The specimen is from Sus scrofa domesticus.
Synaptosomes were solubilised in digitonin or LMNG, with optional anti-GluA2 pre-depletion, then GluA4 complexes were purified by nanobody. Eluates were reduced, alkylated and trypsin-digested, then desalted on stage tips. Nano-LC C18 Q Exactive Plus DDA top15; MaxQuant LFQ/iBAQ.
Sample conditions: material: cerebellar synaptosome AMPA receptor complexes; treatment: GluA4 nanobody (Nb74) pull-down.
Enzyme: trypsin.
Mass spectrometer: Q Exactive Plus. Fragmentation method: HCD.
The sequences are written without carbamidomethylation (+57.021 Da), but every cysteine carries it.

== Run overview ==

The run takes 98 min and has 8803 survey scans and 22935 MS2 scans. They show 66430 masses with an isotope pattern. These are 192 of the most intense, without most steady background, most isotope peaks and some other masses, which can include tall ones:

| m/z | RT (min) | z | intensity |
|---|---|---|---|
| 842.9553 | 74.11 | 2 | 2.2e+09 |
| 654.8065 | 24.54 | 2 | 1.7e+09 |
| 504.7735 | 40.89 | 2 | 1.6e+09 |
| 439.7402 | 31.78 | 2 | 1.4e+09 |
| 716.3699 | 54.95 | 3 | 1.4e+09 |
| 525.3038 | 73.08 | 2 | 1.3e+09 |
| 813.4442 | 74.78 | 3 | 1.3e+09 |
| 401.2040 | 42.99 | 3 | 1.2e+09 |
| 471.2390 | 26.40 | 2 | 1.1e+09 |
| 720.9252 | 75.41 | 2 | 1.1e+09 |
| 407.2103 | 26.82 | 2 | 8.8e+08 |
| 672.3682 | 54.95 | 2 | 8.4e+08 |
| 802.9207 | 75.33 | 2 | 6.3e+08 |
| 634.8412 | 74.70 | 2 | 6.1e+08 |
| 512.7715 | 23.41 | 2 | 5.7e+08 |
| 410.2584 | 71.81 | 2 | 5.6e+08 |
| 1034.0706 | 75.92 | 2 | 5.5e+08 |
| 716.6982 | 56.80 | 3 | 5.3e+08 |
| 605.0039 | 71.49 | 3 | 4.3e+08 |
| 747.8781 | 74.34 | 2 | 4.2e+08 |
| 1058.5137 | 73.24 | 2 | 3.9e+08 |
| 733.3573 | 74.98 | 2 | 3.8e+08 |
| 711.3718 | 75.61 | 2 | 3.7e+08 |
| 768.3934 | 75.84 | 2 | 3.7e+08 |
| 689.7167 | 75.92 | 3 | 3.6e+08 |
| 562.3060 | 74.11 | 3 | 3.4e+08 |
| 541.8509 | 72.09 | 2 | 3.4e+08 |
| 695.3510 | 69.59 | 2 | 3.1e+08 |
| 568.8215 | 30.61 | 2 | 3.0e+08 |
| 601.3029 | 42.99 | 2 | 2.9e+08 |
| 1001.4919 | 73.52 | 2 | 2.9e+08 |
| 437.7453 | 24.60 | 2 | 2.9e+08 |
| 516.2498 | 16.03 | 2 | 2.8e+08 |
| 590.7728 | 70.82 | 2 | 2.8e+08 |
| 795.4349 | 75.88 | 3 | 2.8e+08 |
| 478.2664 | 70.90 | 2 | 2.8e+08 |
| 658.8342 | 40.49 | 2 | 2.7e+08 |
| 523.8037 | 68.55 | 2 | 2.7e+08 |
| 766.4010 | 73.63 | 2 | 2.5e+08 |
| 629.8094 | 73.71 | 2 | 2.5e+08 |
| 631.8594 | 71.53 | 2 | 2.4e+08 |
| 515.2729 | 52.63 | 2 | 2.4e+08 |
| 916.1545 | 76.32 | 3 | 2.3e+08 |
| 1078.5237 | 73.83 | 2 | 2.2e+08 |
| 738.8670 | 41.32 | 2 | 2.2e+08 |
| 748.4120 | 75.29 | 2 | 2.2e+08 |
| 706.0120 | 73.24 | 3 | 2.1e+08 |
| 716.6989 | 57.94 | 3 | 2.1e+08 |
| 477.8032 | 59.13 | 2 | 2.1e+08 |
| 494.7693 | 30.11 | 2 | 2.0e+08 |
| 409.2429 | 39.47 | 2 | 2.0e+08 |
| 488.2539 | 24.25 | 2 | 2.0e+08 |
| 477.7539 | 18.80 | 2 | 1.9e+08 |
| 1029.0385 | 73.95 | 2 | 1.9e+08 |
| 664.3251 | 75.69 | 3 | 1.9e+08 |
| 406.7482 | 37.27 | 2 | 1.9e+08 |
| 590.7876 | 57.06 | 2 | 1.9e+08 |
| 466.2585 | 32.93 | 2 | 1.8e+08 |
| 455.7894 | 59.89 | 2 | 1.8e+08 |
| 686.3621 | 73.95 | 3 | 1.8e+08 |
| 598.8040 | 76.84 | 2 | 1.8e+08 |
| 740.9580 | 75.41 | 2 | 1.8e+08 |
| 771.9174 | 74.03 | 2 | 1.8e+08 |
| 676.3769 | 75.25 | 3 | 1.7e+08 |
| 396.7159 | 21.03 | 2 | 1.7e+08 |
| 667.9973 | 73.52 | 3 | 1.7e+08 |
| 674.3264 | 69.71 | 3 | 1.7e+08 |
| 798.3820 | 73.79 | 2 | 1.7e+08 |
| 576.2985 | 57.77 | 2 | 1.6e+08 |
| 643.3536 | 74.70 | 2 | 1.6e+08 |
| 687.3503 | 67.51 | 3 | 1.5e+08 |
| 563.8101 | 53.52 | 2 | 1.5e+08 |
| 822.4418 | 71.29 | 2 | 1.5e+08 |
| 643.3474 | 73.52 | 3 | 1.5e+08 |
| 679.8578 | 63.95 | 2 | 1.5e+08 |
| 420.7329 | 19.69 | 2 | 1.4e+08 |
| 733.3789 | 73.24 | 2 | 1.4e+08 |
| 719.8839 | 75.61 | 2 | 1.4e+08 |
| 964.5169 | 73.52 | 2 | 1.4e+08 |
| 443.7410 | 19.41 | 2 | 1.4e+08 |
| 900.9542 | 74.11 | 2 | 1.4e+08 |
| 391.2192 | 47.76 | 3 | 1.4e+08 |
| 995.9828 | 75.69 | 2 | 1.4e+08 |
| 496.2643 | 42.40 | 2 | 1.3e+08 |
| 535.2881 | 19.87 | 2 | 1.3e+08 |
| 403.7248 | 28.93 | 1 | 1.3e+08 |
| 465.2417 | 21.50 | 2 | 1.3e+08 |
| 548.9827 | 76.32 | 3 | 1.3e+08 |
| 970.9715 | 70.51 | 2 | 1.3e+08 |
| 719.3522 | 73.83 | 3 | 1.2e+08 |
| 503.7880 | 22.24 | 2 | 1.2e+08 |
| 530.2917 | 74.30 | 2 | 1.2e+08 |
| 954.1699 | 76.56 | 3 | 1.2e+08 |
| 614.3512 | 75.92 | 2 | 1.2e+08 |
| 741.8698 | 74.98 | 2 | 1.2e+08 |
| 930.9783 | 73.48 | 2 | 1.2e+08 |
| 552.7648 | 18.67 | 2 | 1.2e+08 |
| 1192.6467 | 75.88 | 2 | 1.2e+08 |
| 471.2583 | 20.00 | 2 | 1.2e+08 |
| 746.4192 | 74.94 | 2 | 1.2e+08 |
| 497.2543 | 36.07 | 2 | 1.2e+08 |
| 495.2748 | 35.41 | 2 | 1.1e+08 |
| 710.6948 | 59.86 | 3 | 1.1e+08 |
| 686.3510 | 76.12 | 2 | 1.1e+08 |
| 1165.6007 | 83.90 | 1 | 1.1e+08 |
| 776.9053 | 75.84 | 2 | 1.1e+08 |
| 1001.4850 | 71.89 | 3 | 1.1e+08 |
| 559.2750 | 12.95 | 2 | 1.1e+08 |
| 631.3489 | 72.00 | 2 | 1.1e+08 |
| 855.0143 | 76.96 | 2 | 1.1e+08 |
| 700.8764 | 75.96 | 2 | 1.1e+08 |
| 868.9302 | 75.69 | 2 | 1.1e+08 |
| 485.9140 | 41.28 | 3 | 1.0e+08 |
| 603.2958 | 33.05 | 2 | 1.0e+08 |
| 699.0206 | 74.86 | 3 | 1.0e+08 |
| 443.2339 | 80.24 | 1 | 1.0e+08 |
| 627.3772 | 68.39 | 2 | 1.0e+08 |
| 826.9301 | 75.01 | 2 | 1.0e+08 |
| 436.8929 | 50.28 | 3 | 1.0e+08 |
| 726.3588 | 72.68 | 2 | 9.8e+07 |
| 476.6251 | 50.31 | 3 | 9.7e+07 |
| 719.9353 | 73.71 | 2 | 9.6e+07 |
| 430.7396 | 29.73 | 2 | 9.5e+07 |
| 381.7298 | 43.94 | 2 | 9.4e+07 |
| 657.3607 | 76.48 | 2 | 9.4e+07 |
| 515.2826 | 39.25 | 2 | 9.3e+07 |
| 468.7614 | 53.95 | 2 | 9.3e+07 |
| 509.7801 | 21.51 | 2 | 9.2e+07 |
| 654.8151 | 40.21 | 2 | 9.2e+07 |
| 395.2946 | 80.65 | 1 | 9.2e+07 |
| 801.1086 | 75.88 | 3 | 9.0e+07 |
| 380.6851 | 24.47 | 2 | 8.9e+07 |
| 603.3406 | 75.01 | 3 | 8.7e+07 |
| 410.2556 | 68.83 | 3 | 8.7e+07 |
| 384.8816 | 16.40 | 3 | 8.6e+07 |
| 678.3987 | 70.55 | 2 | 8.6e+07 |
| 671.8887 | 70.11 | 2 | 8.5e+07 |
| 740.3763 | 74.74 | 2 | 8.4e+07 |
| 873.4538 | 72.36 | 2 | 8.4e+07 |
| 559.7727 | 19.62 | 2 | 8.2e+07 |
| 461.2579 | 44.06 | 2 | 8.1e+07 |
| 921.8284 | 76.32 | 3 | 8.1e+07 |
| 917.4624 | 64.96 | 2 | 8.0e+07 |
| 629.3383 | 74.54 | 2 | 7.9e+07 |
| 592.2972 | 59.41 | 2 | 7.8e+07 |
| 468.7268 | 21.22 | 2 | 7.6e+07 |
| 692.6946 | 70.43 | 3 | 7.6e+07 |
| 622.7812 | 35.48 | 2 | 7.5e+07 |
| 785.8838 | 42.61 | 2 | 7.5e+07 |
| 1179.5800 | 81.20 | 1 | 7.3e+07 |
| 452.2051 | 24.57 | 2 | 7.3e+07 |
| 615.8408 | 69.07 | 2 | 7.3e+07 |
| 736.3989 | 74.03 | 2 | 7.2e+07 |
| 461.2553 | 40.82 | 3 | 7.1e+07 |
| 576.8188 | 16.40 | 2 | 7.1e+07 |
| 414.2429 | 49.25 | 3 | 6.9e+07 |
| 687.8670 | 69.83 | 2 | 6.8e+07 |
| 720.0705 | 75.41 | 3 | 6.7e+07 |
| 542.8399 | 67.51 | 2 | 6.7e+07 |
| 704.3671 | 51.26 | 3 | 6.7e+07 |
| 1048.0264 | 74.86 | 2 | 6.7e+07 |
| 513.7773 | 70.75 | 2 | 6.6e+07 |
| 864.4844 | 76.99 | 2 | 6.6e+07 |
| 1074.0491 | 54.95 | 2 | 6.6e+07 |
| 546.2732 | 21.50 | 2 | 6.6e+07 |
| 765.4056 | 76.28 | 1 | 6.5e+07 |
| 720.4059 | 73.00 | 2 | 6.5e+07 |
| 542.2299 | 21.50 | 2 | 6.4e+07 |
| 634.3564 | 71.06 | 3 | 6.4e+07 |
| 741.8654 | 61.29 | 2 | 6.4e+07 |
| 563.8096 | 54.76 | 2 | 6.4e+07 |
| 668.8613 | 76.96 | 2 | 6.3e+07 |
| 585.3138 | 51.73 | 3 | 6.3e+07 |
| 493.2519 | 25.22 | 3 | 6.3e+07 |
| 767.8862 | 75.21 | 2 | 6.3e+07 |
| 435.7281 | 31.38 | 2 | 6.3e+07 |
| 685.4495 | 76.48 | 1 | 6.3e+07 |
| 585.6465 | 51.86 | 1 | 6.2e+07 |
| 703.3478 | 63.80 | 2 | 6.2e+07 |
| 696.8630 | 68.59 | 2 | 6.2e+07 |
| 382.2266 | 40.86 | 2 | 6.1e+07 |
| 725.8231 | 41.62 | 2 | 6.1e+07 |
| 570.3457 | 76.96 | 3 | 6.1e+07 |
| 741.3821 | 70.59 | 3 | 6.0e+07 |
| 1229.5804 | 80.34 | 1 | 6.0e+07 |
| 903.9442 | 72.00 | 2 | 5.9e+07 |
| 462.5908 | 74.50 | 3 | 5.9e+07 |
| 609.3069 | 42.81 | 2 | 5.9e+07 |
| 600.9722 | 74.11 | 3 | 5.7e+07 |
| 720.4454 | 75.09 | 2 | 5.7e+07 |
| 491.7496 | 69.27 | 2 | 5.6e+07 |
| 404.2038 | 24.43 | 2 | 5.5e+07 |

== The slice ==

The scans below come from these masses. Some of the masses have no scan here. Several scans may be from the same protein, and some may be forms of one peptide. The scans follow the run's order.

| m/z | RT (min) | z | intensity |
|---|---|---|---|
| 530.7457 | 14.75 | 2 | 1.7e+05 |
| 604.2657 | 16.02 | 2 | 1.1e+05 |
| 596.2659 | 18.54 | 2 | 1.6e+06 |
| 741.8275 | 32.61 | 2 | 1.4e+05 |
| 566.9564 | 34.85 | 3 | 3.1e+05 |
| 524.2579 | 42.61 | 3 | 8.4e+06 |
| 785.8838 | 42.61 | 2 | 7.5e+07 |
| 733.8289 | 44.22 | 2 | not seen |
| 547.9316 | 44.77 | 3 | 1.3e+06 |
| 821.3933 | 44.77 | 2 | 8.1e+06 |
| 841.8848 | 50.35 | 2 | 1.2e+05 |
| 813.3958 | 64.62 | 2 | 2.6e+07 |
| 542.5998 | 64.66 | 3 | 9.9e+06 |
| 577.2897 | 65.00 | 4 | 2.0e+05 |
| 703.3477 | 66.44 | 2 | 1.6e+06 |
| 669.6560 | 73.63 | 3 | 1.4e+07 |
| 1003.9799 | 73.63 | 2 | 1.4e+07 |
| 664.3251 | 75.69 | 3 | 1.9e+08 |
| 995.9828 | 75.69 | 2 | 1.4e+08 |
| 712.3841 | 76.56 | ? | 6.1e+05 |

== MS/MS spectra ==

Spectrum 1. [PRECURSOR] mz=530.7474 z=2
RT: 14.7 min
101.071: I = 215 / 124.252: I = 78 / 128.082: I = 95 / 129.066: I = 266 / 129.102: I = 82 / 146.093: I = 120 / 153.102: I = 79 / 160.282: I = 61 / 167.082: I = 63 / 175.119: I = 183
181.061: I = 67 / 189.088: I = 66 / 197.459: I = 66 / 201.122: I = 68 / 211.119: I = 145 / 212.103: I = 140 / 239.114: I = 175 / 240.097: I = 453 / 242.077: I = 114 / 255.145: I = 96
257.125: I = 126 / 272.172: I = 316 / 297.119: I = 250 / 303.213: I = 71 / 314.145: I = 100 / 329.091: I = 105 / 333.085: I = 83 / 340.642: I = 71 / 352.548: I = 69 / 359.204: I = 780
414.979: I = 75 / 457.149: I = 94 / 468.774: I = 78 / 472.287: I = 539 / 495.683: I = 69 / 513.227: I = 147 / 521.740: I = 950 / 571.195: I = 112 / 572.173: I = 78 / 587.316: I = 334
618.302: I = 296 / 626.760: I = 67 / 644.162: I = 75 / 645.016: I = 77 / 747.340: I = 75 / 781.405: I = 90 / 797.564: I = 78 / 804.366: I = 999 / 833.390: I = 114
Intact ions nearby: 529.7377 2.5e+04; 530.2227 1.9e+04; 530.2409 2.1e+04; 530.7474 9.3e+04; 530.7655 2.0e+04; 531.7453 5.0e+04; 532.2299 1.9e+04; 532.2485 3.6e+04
Ions assigned: 804.366: y7, 521.740: precursor-H2O++, 359.204: y3, 472.287: y4, 240.097: b2-NH3, 587.316: y5, 272.172: y2, 297.119: b3-NH3, 101.071: a1, 175.119: y1, 239.114: b2-H2O, 257.125: b2, 571.195: b5-H2O, 314.145: b3, 255.145: y2-NH3, 457.149: b4-NH3, 333.085: internal-GCD, 572.173: b5-NH3, 747.340: y6, 201.122: internal-IS
ID: QQGCDISPR (confidence 0.99)

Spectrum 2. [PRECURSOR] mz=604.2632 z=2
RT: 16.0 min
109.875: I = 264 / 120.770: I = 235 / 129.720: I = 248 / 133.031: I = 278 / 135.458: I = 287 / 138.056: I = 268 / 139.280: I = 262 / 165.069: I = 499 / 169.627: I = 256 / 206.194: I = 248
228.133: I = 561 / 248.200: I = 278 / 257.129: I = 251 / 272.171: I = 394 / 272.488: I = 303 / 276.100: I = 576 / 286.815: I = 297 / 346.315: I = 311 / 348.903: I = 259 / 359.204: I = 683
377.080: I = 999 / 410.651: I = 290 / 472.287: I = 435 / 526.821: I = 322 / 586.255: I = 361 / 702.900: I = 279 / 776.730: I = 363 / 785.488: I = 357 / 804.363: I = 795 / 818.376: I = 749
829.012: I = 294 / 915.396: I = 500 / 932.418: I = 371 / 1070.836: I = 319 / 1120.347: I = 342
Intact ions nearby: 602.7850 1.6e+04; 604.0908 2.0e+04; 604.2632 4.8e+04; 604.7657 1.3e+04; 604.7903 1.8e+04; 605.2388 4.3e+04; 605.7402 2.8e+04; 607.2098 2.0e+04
Against scan 1, this peptide measures about 147.03 Da heavier. Shared peaks include that scan's y2, y3, y4 and y7.
Ions assigned: 804.363: y7, 359.204: y3, 276.100: b2, 915.396: y8-NH3, 472.287: y4, 272.171: y2, 932.418: y8
ID: M[Oxidation]QQGCDISPR (confidence 0.99)

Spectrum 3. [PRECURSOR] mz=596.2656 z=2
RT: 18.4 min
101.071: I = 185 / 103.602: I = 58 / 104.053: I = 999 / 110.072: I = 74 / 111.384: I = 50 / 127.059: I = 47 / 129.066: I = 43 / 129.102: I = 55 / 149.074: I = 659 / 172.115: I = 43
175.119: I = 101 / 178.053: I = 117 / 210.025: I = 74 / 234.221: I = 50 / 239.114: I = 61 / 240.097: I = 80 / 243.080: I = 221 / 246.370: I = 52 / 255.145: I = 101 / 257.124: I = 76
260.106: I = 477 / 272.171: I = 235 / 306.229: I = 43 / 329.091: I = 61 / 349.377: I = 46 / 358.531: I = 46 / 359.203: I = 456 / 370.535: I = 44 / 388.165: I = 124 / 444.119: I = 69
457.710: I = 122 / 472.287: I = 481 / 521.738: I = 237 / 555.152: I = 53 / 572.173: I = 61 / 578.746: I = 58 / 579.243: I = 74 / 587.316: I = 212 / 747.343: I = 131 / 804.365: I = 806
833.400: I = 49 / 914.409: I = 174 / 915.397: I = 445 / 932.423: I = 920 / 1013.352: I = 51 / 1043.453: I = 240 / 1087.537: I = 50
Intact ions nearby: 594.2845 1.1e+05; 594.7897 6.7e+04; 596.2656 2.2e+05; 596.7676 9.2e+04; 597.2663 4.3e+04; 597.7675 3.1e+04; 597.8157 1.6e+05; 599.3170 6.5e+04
Against scan 2, this peptide measures about 16.00 Da lighter. Recurring here: scan 2's y2, y3, y4, y7 and y8. Moved by the same mass: that scan's b2 to 260.106.
Ions assigned: 104.053: immonium M, 932.423: y8, 804.365: y7, 472.287: y4, 260.106: b2, 359.203: y3, 915.397: y8-NH3, 1043.453: y9-NH3, 521.738: y9-H2O++, 272.171: y2, 243.080: b2-NH3, 587.316: y5, 101.071: immonium Q, 914.409: y8-H2O, 747.343: y6, 388.165: b3, 457.710: y8-H2O++, 255.145: y2-NH3, 175.119: y1, 257.124: internal-QQ
ID: MQQGCDISPR (confidence 0.99)

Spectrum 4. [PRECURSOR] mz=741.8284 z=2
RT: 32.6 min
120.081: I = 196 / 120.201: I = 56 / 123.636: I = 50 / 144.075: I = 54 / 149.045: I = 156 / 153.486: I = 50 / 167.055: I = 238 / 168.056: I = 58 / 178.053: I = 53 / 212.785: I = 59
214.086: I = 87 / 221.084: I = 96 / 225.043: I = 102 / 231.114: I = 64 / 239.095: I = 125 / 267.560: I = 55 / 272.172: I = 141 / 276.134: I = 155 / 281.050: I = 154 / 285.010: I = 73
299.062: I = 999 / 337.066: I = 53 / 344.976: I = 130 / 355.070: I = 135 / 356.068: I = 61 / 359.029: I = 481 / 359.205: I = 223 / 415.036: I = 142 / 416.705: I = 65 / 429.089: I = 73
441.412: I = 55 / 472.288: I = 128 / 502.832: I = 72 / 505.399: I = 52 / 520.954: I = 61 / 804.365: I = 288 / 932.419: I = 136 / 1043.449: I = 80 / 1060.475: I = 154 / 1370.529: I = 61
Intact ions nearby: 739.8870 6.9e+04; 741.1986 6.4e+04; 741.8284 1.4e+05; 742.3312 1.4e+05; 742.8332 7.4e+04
Compared with scan 2, this peptide measures about 275.13 Da heavier. Shared peaks include that scan's y2, y3, y4, y7 and y8.
Ions assigned: 804.365: y7, 359.205: y3, 120.081: immonium F, 276.134: b3, 1060.475: y9, 272.172: y2, 932.419: y8, 472.288: y4, 1043.449: y9-NH3
ID: GAFM[Oxidation]QQGCDISPR (confidence 0.99)

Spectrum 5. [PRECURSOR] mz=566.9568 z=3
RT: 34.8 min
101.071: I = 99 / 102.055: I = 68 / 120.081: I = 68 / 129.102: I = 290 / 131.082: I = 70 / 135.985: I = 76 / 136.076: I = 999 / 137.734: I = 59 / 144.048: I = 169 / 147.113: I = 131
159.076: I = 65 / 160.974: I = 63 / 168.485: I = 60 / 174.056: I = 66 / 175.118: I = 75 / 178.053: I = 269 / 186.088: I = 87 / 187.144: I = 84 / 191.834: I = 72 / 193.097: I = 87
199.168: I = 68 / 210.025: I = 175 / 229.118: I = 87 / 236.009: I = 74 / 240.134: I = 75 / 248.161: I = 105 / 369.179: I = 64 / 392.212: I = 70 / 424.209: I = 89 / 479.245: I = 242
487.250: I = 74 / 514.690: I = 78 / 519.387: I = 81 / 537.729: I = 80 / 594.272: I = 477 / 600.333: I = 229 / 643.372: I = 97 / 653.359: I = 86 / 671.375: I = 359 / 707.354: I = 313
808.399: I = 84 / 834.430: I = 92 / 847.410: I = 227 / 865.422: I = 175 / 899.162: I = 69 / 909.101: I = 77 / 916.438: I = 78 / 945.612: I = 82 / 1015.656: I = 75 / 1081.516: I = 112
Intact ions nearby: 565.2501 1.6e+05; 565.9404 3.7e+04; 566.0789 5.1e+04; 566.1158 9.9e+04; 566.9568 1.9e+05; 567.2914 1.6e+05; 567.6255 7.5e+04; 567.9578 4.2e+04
Ions assigned: 136.076: immonium Y, 594.272: y6, 671.375: b6, 707.354: y7, 129.102: y1-H2O, 479.245: y5, 600.333: b5, 847.410: y9-H2O, 865.422: y9, 147.113: y1, 1081.516: y11-H2O, 248.161: y2, 101.071: immonium Q, 643.372: a6, 834.430: b7, 424.209: y9-H2O++, 229.118: internal-LD, 653.359: b6-H2O, 808.399: y8, 240.134: b2-NH3, 487.250: b4, 131.082: internal-GT-CO, 392.212: y4, 120.081: b2-H2O++, 102.055: immonium E, 159.076: internal-GT
ID: KQTEIAYGTLDSGSTK (confidence 0.99)

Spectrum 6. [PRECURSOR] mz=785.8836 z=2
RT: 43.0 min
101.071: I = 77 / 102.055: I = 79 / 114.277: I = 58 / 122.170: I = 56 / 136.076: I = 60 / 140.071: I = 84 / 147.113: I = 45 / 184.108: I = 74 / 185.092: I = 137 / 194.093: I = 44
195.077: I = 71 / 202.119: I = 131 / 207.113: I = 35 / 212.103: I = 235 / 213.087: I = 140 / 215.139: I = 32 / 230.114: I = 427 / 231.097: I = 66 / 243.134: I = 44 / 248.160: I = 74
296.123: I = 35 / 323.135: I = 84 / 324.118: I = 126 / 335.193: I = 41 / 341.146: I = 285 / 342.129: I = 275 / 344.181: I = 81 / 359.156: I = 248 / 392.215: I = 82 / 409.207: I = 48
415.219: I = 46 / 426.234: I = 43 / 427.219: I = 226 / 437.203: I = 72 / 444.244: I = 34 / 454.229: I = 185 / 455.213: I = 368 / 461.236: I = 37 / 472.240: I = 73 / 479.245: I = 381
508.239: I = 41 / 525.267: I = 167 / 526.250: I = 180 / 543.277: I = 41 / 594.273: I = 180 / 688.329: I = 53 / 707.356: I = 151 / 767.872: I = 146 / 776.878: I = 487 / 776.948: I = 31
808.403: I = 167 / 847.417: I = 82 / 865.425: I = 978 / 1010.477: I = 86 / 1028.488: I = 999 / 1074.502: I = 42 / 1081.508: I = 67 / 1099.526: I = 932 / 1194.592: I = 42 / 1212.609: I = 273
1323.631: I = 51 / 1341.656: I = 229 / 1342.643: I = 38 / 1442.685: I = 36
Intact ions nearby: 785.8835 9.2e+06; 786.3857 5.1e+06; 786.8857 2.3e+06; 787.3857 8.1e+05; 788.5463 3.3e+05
Relative to scan 5, this peptide measures about 128.10 Da lighter. The peaks in common include that scan's y1, y2, y4, y5, y6, y7, y8 and y9. Moved by the same mass: scan 5's b4 to 359.156 (b3 here), b5 to 472.240 (b4 here), b6 to 543.277 (b5 here).
Ions assigned: 1028.488: y10, 865.425: y9, 1099.526: y11, 776.878: precursor-H2O++, 230.114: b2, 479.245: y5, 455.213: b4-NH3, 341.146: b3-H2O, 342.129: b3-NH3, 1212.609: y12, 359.156: b3, 212.103: b2-H2O, 1341.656: y13, 454.229: b4-H2O, 594.273: y6, 526.250: b5-NH3, 525.267: b5-H2O, 808.403: y8, 707.356: y7, 213.087: b2-NH3, 202.119: a2, 1010.477: y10-H2O, 392.215: y4, 847.417: y9-H2O, 344.181: internal-TEI, 102.055: immonium E, 101.071: a1, 248.160: y2, 472.240: b4, 1081.508: y11-H2O, 231.097: internal-TE, 136.076: immonium Y, 688.329: b6-H2O, 415.219: internal-TEIA, 147.113: y1, 243.134: internal-EI, 1074.502: b10-H2O, 1194.592: y12-H2O, 335.193: y3, 543.277: b5, 461.236: y5-H2O, 444.244: a4, 215.139: internal-TL
ID: QTEIAYGTLDSGSTK (confidence 0.99)

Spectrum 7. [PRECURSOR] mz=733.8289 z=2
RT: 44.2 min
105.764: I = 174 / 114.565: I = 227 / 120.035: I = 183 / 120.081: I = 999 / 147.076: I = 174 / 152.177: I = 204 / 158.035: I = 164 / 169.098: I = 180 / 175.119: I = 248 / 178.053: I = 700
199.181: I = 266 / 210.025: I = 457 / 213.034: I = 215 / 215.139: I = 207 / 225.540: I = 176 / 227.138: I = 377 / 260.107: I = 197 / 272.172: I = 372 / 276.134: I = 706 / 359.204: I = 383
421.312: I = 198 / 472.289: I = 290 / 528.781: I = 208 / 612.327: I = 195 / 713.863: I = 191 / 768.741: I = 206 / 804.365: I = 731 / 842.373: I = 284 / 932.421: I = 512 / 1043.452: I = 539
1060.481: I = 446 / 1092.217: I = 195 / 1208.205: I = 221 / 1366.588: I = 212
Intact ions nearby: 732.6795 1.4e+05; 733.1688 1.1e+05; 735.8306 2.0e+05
Compared with scan 4, this peptide measures about 16.00 Da lighter. The peaks in common include scan 4's b3, y2, y3, y4, y7, y8 and y9.
Ions assigned: 120.081: immonium F, 804.365: y7, 276.134: b3, 1043.452: y9-NH3, 932.421: y8, 1060.481: y9, 359.204: y3, 272.172: y2, 472.289: y4, 175.119: y1, 260.107: internal-MQ
ID: GAFMQQGCDISPR (confidence 0.99)

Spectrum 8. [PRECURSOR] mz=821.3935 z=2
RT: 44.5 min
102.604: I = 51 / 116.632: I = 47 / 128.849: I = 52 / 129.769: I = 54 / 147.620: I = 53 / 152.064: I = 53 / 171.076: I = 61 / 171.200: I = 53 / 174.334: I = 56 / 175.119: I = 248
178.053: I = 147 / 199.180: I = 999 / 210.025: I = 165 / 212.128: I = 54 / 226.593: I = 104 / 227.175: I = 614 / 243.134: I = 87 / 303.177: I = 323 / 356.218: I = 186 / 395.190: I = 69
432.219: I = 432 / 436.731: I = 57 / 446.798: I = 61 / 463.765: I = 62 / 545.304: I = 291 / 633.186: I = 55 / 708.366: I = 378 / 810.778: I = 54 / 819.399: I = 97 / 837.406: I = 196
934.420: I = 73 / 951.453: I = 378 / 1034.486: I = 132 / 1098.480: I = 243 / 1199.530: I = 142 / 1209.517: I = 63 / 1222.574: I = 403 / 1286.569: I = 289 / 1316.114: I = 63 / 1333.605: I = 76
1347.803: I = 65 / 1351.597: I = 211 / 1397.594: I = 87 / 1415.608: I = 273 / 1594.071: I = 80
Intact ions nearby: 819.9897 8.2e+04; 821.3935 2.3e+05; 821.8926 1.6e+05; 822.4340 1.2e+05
Ions assigned: 199.180: a2, 227.175: b2, 432.219: y3, 1222.574: y10-CH4SO, 951.453: y7, 708.366: y5, 303.177: y2, 545.304: y4, 1286.569: y10, 1415.608: y11, 175.119: y1, 1098.480: y8, 837.406: y6, 356.218: b3, 1199.530: y9, 1034.486: y8-CH4SO, 819.399: y6-H2O, 1397.594: y11-H2O, 243.134: internal-LE, 934.420: b8
ID: LLESTM[Oxidation]NEYIEQR (confidence 0.99)

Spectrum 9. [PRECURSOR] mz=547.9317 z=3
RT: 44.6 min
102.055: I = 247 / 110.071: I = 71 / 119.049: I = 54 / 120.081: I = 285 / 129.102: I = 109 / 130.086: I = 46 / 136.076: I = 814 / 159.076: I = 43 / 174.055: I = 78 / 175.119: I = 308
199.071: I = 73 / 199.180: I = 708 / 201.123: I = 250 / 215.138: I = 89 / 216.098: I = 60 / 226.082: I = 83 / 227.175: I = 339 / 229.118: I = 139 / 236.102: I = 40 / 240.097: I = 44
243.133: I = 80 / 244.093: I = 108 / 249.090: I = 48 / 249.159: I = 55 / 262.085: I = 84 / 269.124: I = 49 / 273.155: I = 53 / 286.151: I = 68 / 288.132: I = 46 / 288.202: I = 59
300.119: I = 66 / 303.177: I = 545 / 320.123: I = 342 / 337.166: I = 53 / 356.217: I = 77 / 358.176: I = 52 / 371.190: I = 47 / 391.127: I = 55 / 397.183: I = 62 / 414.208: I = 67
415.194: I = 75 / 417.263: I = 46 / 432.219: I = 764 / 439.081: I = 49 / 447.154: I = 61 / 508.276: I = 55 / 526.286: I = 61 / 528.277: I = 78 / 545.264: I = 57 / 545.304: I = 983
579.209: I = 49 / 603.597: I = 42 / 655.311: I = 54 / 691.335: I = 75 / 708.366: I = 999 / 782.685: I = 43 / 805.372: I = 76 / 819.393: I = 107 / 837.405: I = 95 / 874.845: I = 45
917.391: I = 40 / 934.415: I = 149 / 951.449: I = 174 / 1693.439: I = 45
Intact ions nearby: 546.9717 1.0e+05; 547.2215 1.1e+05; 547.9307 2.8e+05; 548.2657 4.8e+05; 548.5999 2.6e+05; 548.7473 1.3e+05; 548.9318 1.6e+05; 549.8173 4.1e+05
The same neutral mass as scan 8, at another charge and at about the same time. The peaks in common include that scan's b8, y1, y2, y3, y4, y5, y6 and y7.
Ions assigned: 708.366: y5, 545.304: y4, 136.076: immonium Y, 432.219: y3, 199.180: a2, 303.177: y2, 227.175: b2, 175.119: y1, 102.055: immonium E, 951.449: y7, 934.415: b8, 244.093: internal-NE, 819.393: y6-H2O, 837.405: y6, 215.138: internal-LE-CO, 262.085: internal-M[Oxidation]N, 226.082: internal-NE-H2O, 243.133: internal-LE, 528.277: y4-NH3, 356.217: b3, 805.372: b7, 691.335: b6, 415.194: y3-NH3, 286.151: y2-NH3, 414.208: y3-H2O, 526.286: b5-H2O, 216.098: internal-NE-CO, 391.127: internal-M[Oxidation]NE, 273.155: y4++, 249.090: internal-TM[Oxidation], 371.190: internal-IEQ, 917.391: b8-NH3
ID: LLESTM[Oxidation]NEYIEQR (confidence 0.99)

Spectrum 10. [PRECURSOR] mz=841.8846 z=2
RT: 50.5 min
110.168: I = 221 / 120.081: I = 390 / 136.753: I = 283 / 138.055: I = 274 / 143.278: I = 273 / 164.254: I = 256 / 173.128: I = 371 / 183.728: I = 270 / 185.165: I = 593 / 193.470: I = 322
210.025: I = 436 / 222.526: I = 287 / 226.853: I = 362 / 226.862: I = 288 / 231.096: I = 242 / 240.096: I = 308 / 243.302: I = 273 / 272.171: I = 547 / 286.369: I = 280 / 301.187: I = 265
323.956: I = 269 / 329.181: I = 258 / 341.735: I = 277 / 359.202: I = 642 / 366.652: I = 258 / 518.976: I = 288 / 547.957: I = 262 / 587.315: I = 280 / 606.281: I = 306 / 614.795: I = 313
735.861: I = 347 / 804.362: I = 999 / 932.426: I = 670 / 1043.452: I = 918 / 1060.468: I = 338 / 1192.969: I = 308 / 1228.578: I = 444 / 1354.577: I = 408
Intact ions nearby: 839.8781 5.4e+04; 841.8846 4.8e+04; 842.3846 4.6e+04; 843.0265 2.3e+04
Compared with scan 4, this peptide measures about 200.11 Da heavier. Shared peaks include that scan's y2, y3, y7, y8 and y9.
Ions assigned: 804.362: y7, 1043.452: y9-NH3, 932.426: y8, 359.202: y3, 272.171: y2, 1354.577: y11, 120.081: immonium F, 173.128: a2, 1060.468: y9, 587.315: y5, 301.187: a4, 329.181: b4
ID: SLGAFM[Oxidation]QQGCDISPR (confidence 0.99)

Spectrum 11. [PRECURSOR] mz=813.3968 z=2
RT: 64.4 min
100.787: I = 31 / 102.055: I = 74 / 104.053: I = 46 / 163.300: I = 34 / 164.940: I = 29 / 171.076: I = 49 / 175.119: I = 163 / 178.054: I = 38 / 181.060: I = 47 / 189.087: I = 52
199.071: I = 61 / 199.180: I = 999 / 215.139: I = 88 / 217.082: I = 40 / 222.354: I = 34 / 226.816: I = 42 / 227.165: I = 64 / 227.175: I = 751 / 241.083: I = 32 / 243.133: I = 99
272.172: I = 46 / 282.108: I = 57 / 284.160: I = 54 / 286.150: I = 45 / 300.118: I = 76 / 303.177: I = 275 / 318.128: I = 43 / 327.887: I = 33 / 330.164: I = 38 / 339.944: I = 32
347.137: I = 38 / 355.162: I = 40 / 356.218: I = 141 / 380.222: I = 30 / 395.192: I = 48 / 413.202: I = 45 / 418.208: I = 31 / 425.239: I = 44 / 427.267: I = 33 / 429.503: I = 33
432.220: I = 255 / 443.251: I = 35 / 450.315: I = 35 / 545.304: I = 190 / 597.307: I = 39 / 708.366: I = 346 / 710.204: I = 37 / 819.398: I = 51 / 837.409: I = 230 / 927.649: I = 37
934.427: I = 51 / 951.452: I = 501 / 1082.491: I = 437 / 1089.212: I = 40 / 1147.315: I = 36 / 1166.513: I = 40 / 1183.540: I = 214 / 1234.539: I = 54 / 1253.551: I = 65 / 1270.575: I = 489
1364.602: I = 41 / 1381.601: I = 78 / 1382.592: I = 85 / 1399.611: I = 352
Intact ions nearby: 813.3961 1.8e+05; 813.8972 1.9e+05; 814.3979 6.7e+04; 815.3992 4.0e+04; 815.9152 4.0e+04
Relative to scan 8, the neutral mass is about 15.99 Da lighter. Shared peaks include that scan's b3, y1, y2, y3, y4, y5, y6 and y7. Moved by the same mass: scan 8's y8 to 1082.491, y9 to 1183.540, y10 to 1270.575, y11 to 1399.611.
Ions assigned: 199.180: a2, 227.175: b2, 951.452: y7, 1270.575: y10, 1082.491: y8, 1399.611: y11, 708.366: y5, 303.177: y2, 432.220: y3, 837.409: y6, 1183.540: y9, 545.304: y4, 175.119: y1, 356.218: b3, 243.133: internal-LE, 215.139: internal-LE-CO, 1382.592: y11-NH3, 1381.601: y11-H2O, 300.118: internal-EST-H2O, 102.055: immonium E, 1253.551: y10-NH3, 199.071: internal-ES-H2O, 189.087: internal-ST, 819.398: y6-H2O, 934.427: y7-NH3, 171.076: internal-ST-H2O, 104.053: immonium M, 286.150: y2-NH3, 425.239: b4-H2O, 318.128: internal-EST, 1166.513: y9-NH3, 217.082: internal-ES, 347.137: internal-TMN, 330.164: internal-LES, 443.251: b4
ID: LLESTMNEYIEQR (confidence 0.99)

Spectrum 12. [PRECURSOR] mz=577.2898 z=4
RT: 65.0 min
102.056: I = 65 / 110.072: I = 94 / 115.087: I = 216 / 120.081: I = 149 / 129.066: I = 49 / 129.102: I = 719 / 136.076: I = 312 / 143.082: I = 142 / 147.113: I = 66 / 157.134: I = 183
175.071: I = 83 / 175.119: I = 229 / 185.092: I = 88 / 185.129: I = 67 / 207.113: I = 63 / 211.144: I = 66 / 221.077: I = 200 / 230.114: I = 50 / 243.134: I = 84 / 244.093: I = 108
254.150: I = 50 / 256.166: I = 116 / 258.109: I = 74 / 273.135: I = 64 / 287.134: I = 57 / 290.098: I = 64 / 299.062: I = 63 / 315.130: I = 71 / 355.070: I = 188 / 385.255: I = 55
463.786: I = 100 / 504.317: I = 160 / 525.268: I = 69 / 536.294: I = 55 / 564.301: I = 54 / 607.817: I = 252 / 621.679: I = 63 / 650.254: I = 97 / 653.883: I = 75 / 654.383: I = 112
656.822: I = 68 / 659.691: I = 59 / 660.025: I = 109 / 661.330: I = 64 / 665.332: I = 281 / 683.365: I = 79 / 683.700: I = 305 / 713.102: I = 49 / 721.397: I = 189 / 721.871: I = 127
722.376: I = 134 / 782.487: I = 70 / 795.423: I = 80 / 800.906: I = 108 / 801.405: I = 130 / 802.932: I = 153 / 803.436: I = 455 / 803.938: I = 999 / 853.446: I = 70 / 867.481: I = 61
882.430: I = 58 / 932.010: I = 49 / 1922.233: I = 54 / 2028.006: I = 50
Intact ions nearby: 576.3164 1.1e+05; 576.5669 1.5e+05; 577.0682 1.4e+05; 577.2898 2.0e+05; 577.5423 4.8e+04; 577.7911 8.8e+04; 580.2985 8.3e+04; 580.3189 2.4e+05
Ions assigned: 136.076: immonium Y, 665.332: y11++, 607.817: y10++, 175.119: y1, 120.081: immonium F, 722.376: y12++ isotope, 801.405: y14++ isotope, 721.871: y12++, 800.906: y14++, 525.268: b5-H2O, 656.822: y11-NH3++, 102.056: immonium E, 882.430: y15++, 564.301: y9++, 230.114: b2
ID: QTEIAYGTLDSGSTKEFFRR (confidence 0.90)

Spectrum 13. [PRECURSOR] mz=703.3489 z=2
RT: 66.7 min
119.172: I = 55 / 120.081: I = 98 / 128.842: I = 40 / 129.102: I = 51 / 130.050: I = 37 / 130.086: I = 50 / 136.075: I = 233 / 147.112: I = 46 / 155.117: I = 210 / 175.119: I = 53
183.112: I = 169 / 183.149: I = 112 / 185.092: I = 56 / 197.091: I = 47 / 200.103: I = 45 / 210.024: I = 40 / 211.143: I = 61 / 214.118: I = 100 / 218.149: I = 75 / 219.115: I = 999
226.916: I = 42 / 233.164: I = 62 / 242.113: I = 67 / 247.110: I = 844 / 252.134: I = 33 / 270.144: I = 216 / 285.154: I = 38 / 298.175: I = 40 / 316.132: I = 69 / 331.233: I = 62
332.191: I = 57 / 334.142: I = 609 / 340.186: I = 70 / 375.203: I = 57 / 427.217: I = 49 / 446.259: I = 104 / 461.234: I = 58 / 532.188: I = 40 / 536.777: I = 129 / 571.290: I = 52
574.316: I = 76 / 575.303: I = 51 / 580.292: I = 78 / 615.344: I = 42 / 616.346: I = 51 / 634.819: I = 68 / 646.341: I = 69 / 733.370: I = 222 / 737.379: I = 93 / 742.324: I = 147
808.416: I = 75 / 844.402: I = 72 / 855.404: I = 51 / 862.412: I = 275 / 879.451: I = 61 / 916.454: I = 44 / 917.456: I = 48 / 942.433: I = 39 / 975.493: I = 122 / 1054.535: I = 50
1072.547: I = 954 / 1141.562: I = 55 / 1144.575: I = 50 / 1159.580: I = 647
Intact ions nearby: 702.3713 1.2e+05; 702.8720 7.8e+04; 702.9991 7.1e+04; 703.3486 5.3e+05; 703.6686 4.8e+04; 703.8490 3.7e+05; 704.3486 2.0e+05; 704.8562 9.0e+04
Ions assigned: 219.115: a2, 1072.547: y10, 247.110: b2, 1159.580: y11, 334.142: b3, 862.412: y8, 733.370: y7, 270.144: b3-CH4SO, 183.112: b2-CH4SO, 536.777: y10++, 975.493: y9, 183.149: internal-PI-CO, 446.259: y4, 580.292: y11++, 218.149: y2, 844.402: y8-H2O, 340.186: internal-PIE, 316.132: b3-H2O, 646.341: y6, 331.233: y3, 211.143: internal-PI, 185.092: internal-SP, 1141.562: y11-H2O, 571.290: y11-H2O++, 575.303: y5, 129.102: y1-H2O, 1054.535: y10-H2O, 130.086: y1-NH3, 427.217: internal-SPIE, 147.112: y1, 298.175: internal-SPI
ID: M[Oxidation]VSPIESAEDLAK (confidence 0.99)

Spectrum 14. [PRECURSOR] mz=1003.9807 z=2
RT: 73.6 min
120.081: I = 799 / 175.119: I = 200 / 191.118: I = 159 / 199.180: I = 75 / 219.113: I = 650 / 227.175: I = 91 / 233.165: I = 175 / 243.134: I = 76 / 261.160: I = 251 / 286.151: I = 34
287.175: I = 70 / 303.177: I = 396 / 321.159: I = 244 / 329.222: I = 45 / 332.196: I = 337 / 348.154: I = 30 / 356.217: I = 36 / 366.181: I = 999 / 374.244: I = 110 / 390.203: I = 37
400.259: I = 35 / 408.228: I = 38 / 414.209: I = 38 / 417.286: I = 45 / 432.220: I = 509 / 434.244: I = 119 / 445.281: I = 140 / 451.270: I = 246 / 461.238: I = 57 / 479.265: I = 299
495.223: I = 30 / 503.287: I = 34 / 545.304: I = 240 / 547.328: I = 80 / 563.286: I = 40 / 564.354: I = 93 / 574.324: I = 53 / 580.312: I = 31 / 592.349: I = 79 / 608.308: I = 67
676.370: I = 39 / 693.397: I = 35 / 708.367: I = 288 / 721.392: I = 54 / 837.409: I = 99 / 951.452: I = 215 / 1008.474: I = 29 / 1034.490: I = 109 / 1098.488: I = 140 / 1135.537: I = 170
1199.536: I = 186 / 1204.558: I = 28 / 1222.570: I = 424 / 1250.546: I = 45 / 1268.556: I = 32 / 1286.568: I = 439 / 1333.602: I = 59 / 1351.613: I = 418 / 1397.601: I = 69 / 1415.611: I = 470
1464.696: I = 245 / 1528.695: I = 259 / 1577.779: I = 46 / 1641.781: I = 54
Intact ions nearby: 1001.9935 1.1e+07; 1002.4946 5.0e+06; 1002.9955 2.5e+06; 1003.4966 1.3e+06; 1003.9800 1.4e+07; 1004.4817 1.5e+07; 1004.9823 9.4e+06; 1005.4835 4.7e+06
Compared with scan 9, this peptide measures about 365.17 Da heavier. The peaks in common include that scan's y1, y2, y3, y4, y5, y6 and y7. Shifted by that mass: scan 9's b2 to 592.349 (b5 here), b3 to 721.392 (b6 here).
Ions assigned: 366.181: b3, 120.081: immonium F, 219.113: b2, 432.220: y3, 1415.611: y11, 1286.568: y10, 1222.570: y10-CH4SO, 1351.613: y11-CH4SO, 303.177: y2, 332.196: internal-AFL, 479.265: b4, 708.367: y5, 1528.695: y12, 261.160: internal-FL, 451.270: a4, 1464.696: y12-CH4SO, 545.304: y4, 951.452: y7, 175.119: y1, 1199.536: y9, 233.165: internal-FL-CO, 1135.537: y9-CH4SO, 191.118: a2, 1098.488: y8, 445.281: internal-AFLL, 374.244: internal-FLL, 1034.490: y8-CH4SO, 837.409: y6, 564.354: a5, 227.175: internal-LL, 592.349: b5, 243.134: internal-LE, 199.180: internal-LL-CO, 1397.601: y11-H2O, 721.392: b6, 1641.781: y13, 1577.779: y13-CH4SO, 414.209: y3-H2O, 356.217: internal-LLE, 693.397: a6, 286.151: y2-NH3, 503.287: internal-FLLE, 1268.556: y10-H2O
ID: FAFLLESTM[Oxidation]NEYIEQR (confidence 0.99)

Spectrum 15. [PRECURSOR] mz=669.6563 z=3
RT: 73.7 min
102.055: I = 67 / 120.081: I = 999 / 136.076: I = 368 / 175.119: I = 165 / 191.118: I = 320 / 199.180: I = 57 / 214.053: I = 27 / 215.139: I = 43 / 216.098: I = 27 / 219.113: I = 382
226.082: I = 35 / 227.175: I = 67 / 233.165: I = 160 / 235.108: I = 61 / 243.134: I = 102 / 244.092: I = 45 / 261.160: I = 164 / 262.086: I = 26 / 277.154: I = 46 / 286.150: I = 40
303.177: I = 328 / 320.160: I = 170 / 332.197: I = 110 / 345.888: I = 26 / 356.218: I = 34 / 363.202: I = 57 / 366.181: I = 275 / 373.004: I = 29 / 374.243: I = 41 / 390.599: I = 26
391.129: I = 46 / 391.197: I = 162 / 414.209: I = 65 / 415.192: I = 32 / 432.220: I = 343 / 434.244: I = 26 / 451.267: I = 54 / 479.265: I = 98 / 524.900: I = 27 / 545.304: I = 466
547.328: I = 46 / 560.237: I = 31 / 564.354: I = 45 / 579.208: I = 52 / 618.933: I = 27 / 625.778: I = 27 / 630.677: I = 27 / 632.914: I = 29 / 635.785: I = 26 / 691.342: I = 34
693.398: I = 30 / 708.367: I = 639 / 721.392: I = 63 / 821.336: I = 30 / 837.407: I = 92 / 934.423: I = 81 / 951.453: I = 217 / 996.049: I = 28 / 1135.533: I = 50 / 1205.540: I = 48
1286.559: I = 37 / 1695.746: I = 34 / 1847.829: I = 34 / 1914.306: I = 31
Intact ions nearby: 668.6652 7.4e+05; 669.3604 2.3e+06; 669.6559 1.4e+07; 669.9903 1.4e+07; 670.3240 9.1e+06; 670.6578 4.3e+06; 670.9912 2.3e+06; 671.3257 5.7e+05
The same neutral mass as scan 14, in a different charge state and at about the same time. Recurring here: scan 14's y1, y2, y3, y4, y5, y6, y7 and y10.
Ions assigned: 120.081: immonium F, 708.367: y5, 545.304: y4, 219.113: b2, 136.076: immonium Y, 432.220: y3, 303.177: y2, 191.118: a2, 366.181: b3, 951.453: y7, 175.119: y1, 261.160: internal-FL, 233.165: internal-FL-CO, 332.197: internal-AFL, 243.134: internal-LE, 479.265: b4, 837.407: y6, 934.423: y7-NH3, 227.175: internal-LL, 102.055: immonium E, 414.209: y3-H2O, 721.392: b6, 199.180: internal-LL-CO, 451.267: a4, 1135.533: y9-CH4SO, 391.129: internal-M[Oxidation]NE, 277.154: internal-YI, 244.092: internal-NE, 215.139: internal-LE-CO, 374.243: internal-FLL, 286.150: y2-NH3, 1286.559: y10, 226.082: internal-NE-H2O, 691.342: y5-NH3, 356.218: internal-LLE, 415.192: y3-NH3, 693.398: a6, 216.098: internal-NE-CO, 262.086: internal-M[Oxidation]N
ID: FAFLLESTM[Oxidation]NEYIEQR (confidence 0.99)

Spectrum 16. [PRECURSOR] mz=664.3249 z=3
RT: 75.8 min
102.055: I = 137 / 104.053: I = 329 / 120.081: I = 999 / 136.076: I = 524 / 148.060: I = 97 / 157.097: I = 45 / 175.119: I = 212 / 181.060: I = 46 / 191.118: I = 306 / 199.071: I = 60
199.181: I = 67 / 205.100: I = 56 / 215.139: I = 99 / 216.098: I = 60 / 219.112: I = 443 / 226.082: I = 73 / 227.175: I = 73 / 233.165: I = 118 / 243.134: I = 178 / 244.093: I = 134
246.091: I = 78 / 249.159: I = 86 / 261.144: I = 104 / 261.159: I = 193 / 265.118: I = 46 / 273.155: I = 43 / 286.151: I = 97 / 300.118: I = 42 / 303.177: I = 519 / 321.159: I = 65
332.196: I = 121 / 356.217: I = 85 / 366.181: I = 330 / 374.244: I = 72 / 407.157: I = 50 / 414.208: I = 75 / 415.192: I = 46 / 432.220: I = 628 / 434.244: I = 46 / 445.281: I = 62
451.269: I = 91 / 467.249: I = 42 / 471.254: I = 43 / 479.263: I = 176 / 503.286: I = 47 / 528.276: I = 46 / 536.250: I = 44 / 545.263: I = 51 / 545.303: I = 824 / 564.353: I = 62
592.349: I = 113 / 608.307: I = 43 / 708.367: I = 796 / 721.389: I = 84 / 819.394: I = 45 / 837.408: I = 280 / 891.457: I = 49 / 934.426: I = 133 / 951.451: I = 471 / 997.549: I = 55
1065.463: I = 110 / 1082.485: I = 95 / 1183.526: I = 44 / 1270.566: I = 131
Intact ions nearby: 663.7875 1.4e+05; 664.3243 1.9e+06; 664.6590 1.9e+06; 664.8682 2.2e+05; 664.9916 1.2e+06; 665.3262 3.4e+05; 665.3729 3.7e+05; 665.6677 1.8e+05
Against scan 14, this peptide measures about 15.99 Da lighter. Recurring here: scan 14's b6, y1, y2, y3, y4, y5, y6 and y7. Moved by the same mass: that scan's y8 to 1082.485, y10 to 1270.566.
Ions assigned: 120.081: immonium F, 545.303: y4, 708.367: y5, 432.220: y3, 136.076: immonium Y, 303.177: y2, 951.451: y7, 219.112: b2, 366.181: b3, 104.053: immonium M, 191.118: a2, 837.408: y6, 175.119: y1, 261.159: internal-FL, 243.134: internal-LE, 479.263: b4, 102.055: immonium E, 244.093: internal-NE, 934.426: y7-NH3, 1270.566: y10, 332.196: internal-AFL, 233.165: internal-FL-CO, 592.349: b5, 1065.463: y8-NH3, 215.139: internal-LE-CO, 286.151: y2-NH3, 1082.485: y8, 451.269: a4, 356.217: internal-LLE, 721.389: b6, 246.091: internal-MN, 414.208: y3-H2O, 227.175: internal-LL, 226.082: internal-NE-H2O, 374.244: internal-FLL, 199.181: internal-LL-CO, 564.353: a5, 445.281: internal-AFLL, 216.098: internal-NE-CO, 407.157: internal-NEY, 891.457: b8-H2O, 503.286: internal-FLLE, 528.276: y4-NH3, 415.192: y3-NH3, 819.394: y6-H2O, 273.155: y4++
ID: FAFLLESTMNEYIEQR (confidence 0.99)

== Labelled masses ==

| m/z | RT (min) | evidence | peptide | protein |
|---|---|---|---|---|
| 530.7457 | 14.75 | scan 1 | QQGCDISPR | Glutamate receptor (A0A480ECV5) |
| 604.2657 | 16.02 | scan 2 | M[Oxidation]QQGCDISPR | Glutamate receptor (A0A480ECV5) |
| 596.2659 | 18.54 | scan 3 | MQQGCDISPR | Glutamate receptor (A0A480ECV5) |
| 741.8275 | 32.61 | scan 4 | GAFM[Oxidation]QQGCDISPR | Glutamate receptor (A0A480ECV5) |
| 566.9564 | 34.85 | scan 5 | KQTEIAYGTLDSGSTK | Glutamate receptor (A0A480ECV5) |
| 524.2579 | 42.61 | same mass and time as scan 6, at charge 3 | QTEIAYGTLDSGSTK | Glutamate receptor (A0A480ECV5) |
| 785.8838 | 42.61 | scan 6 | QTEIAYGTLDSGSTK | Glutamate receptor (A0A480ECV5) |
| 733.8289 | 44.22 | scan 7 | GAFMQQGCDISPR | Glutamate receptor (A0A480ECV5) |
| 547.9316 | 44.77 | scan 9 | LLESTM[Oxidation]NEYIEQR | Glutamate receptor (A0A480ECV5) |
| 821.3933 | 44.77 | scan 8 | LLESTM[Oxidation]NEYIEQR | Glutamate receptor (A0A480ECV5) |
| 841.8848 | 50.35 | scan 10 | SLGAFM[Oxidation]QQGCDISPR | Glutamate receptor (A0A480ECV5) |
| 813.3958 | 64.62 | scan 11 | LLESTMNEYIEQR | Glutamate receptor (A0A480ECV5) |
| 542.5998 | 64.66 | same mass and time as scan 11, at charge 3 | LLESTMNEYIEQR | Glutamate receptor (A0A480ECV5) |
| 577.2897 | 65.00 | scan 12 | QTEIAYGTLDSGSTKEFFRR | Glutamate receptor (A0A480ECV5) |
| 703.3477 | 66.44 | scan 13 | M[Oxidation]VSPIESAEDLAK | Glutamate receptor (A0A480ECV5) |
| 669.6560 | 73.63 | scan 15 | FAFLLESTM[Oxidation]NEYIEQR | Glutamate receptor (A0A480ECV5) |
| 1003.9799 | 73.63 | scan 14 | FAFLLESTM[Oxidation]NEYIEQR | Glutamate receptor (A0A480ECV5) |
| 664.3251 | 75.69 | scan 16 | FAFLLESTMNEYIEQR | Glutamate receptor (A0A480ECV5) |
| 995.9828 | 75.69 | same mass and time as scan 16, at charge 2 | FAFLLESTMNEYIEQR | Glutamate receptor (A0A480ECV5) |
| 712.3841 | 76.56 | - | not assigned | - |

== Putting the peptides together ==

- Scans 1, 2, 3, 4, 5, 6, 7, 8, 9, 10, 11, 12, 13, 14, 15 and 16: 10 peptides of Glutamate receptor (A0A480ECV5). These scans cover residues 602-616, 651-683 and 722-737 of its 902 residues.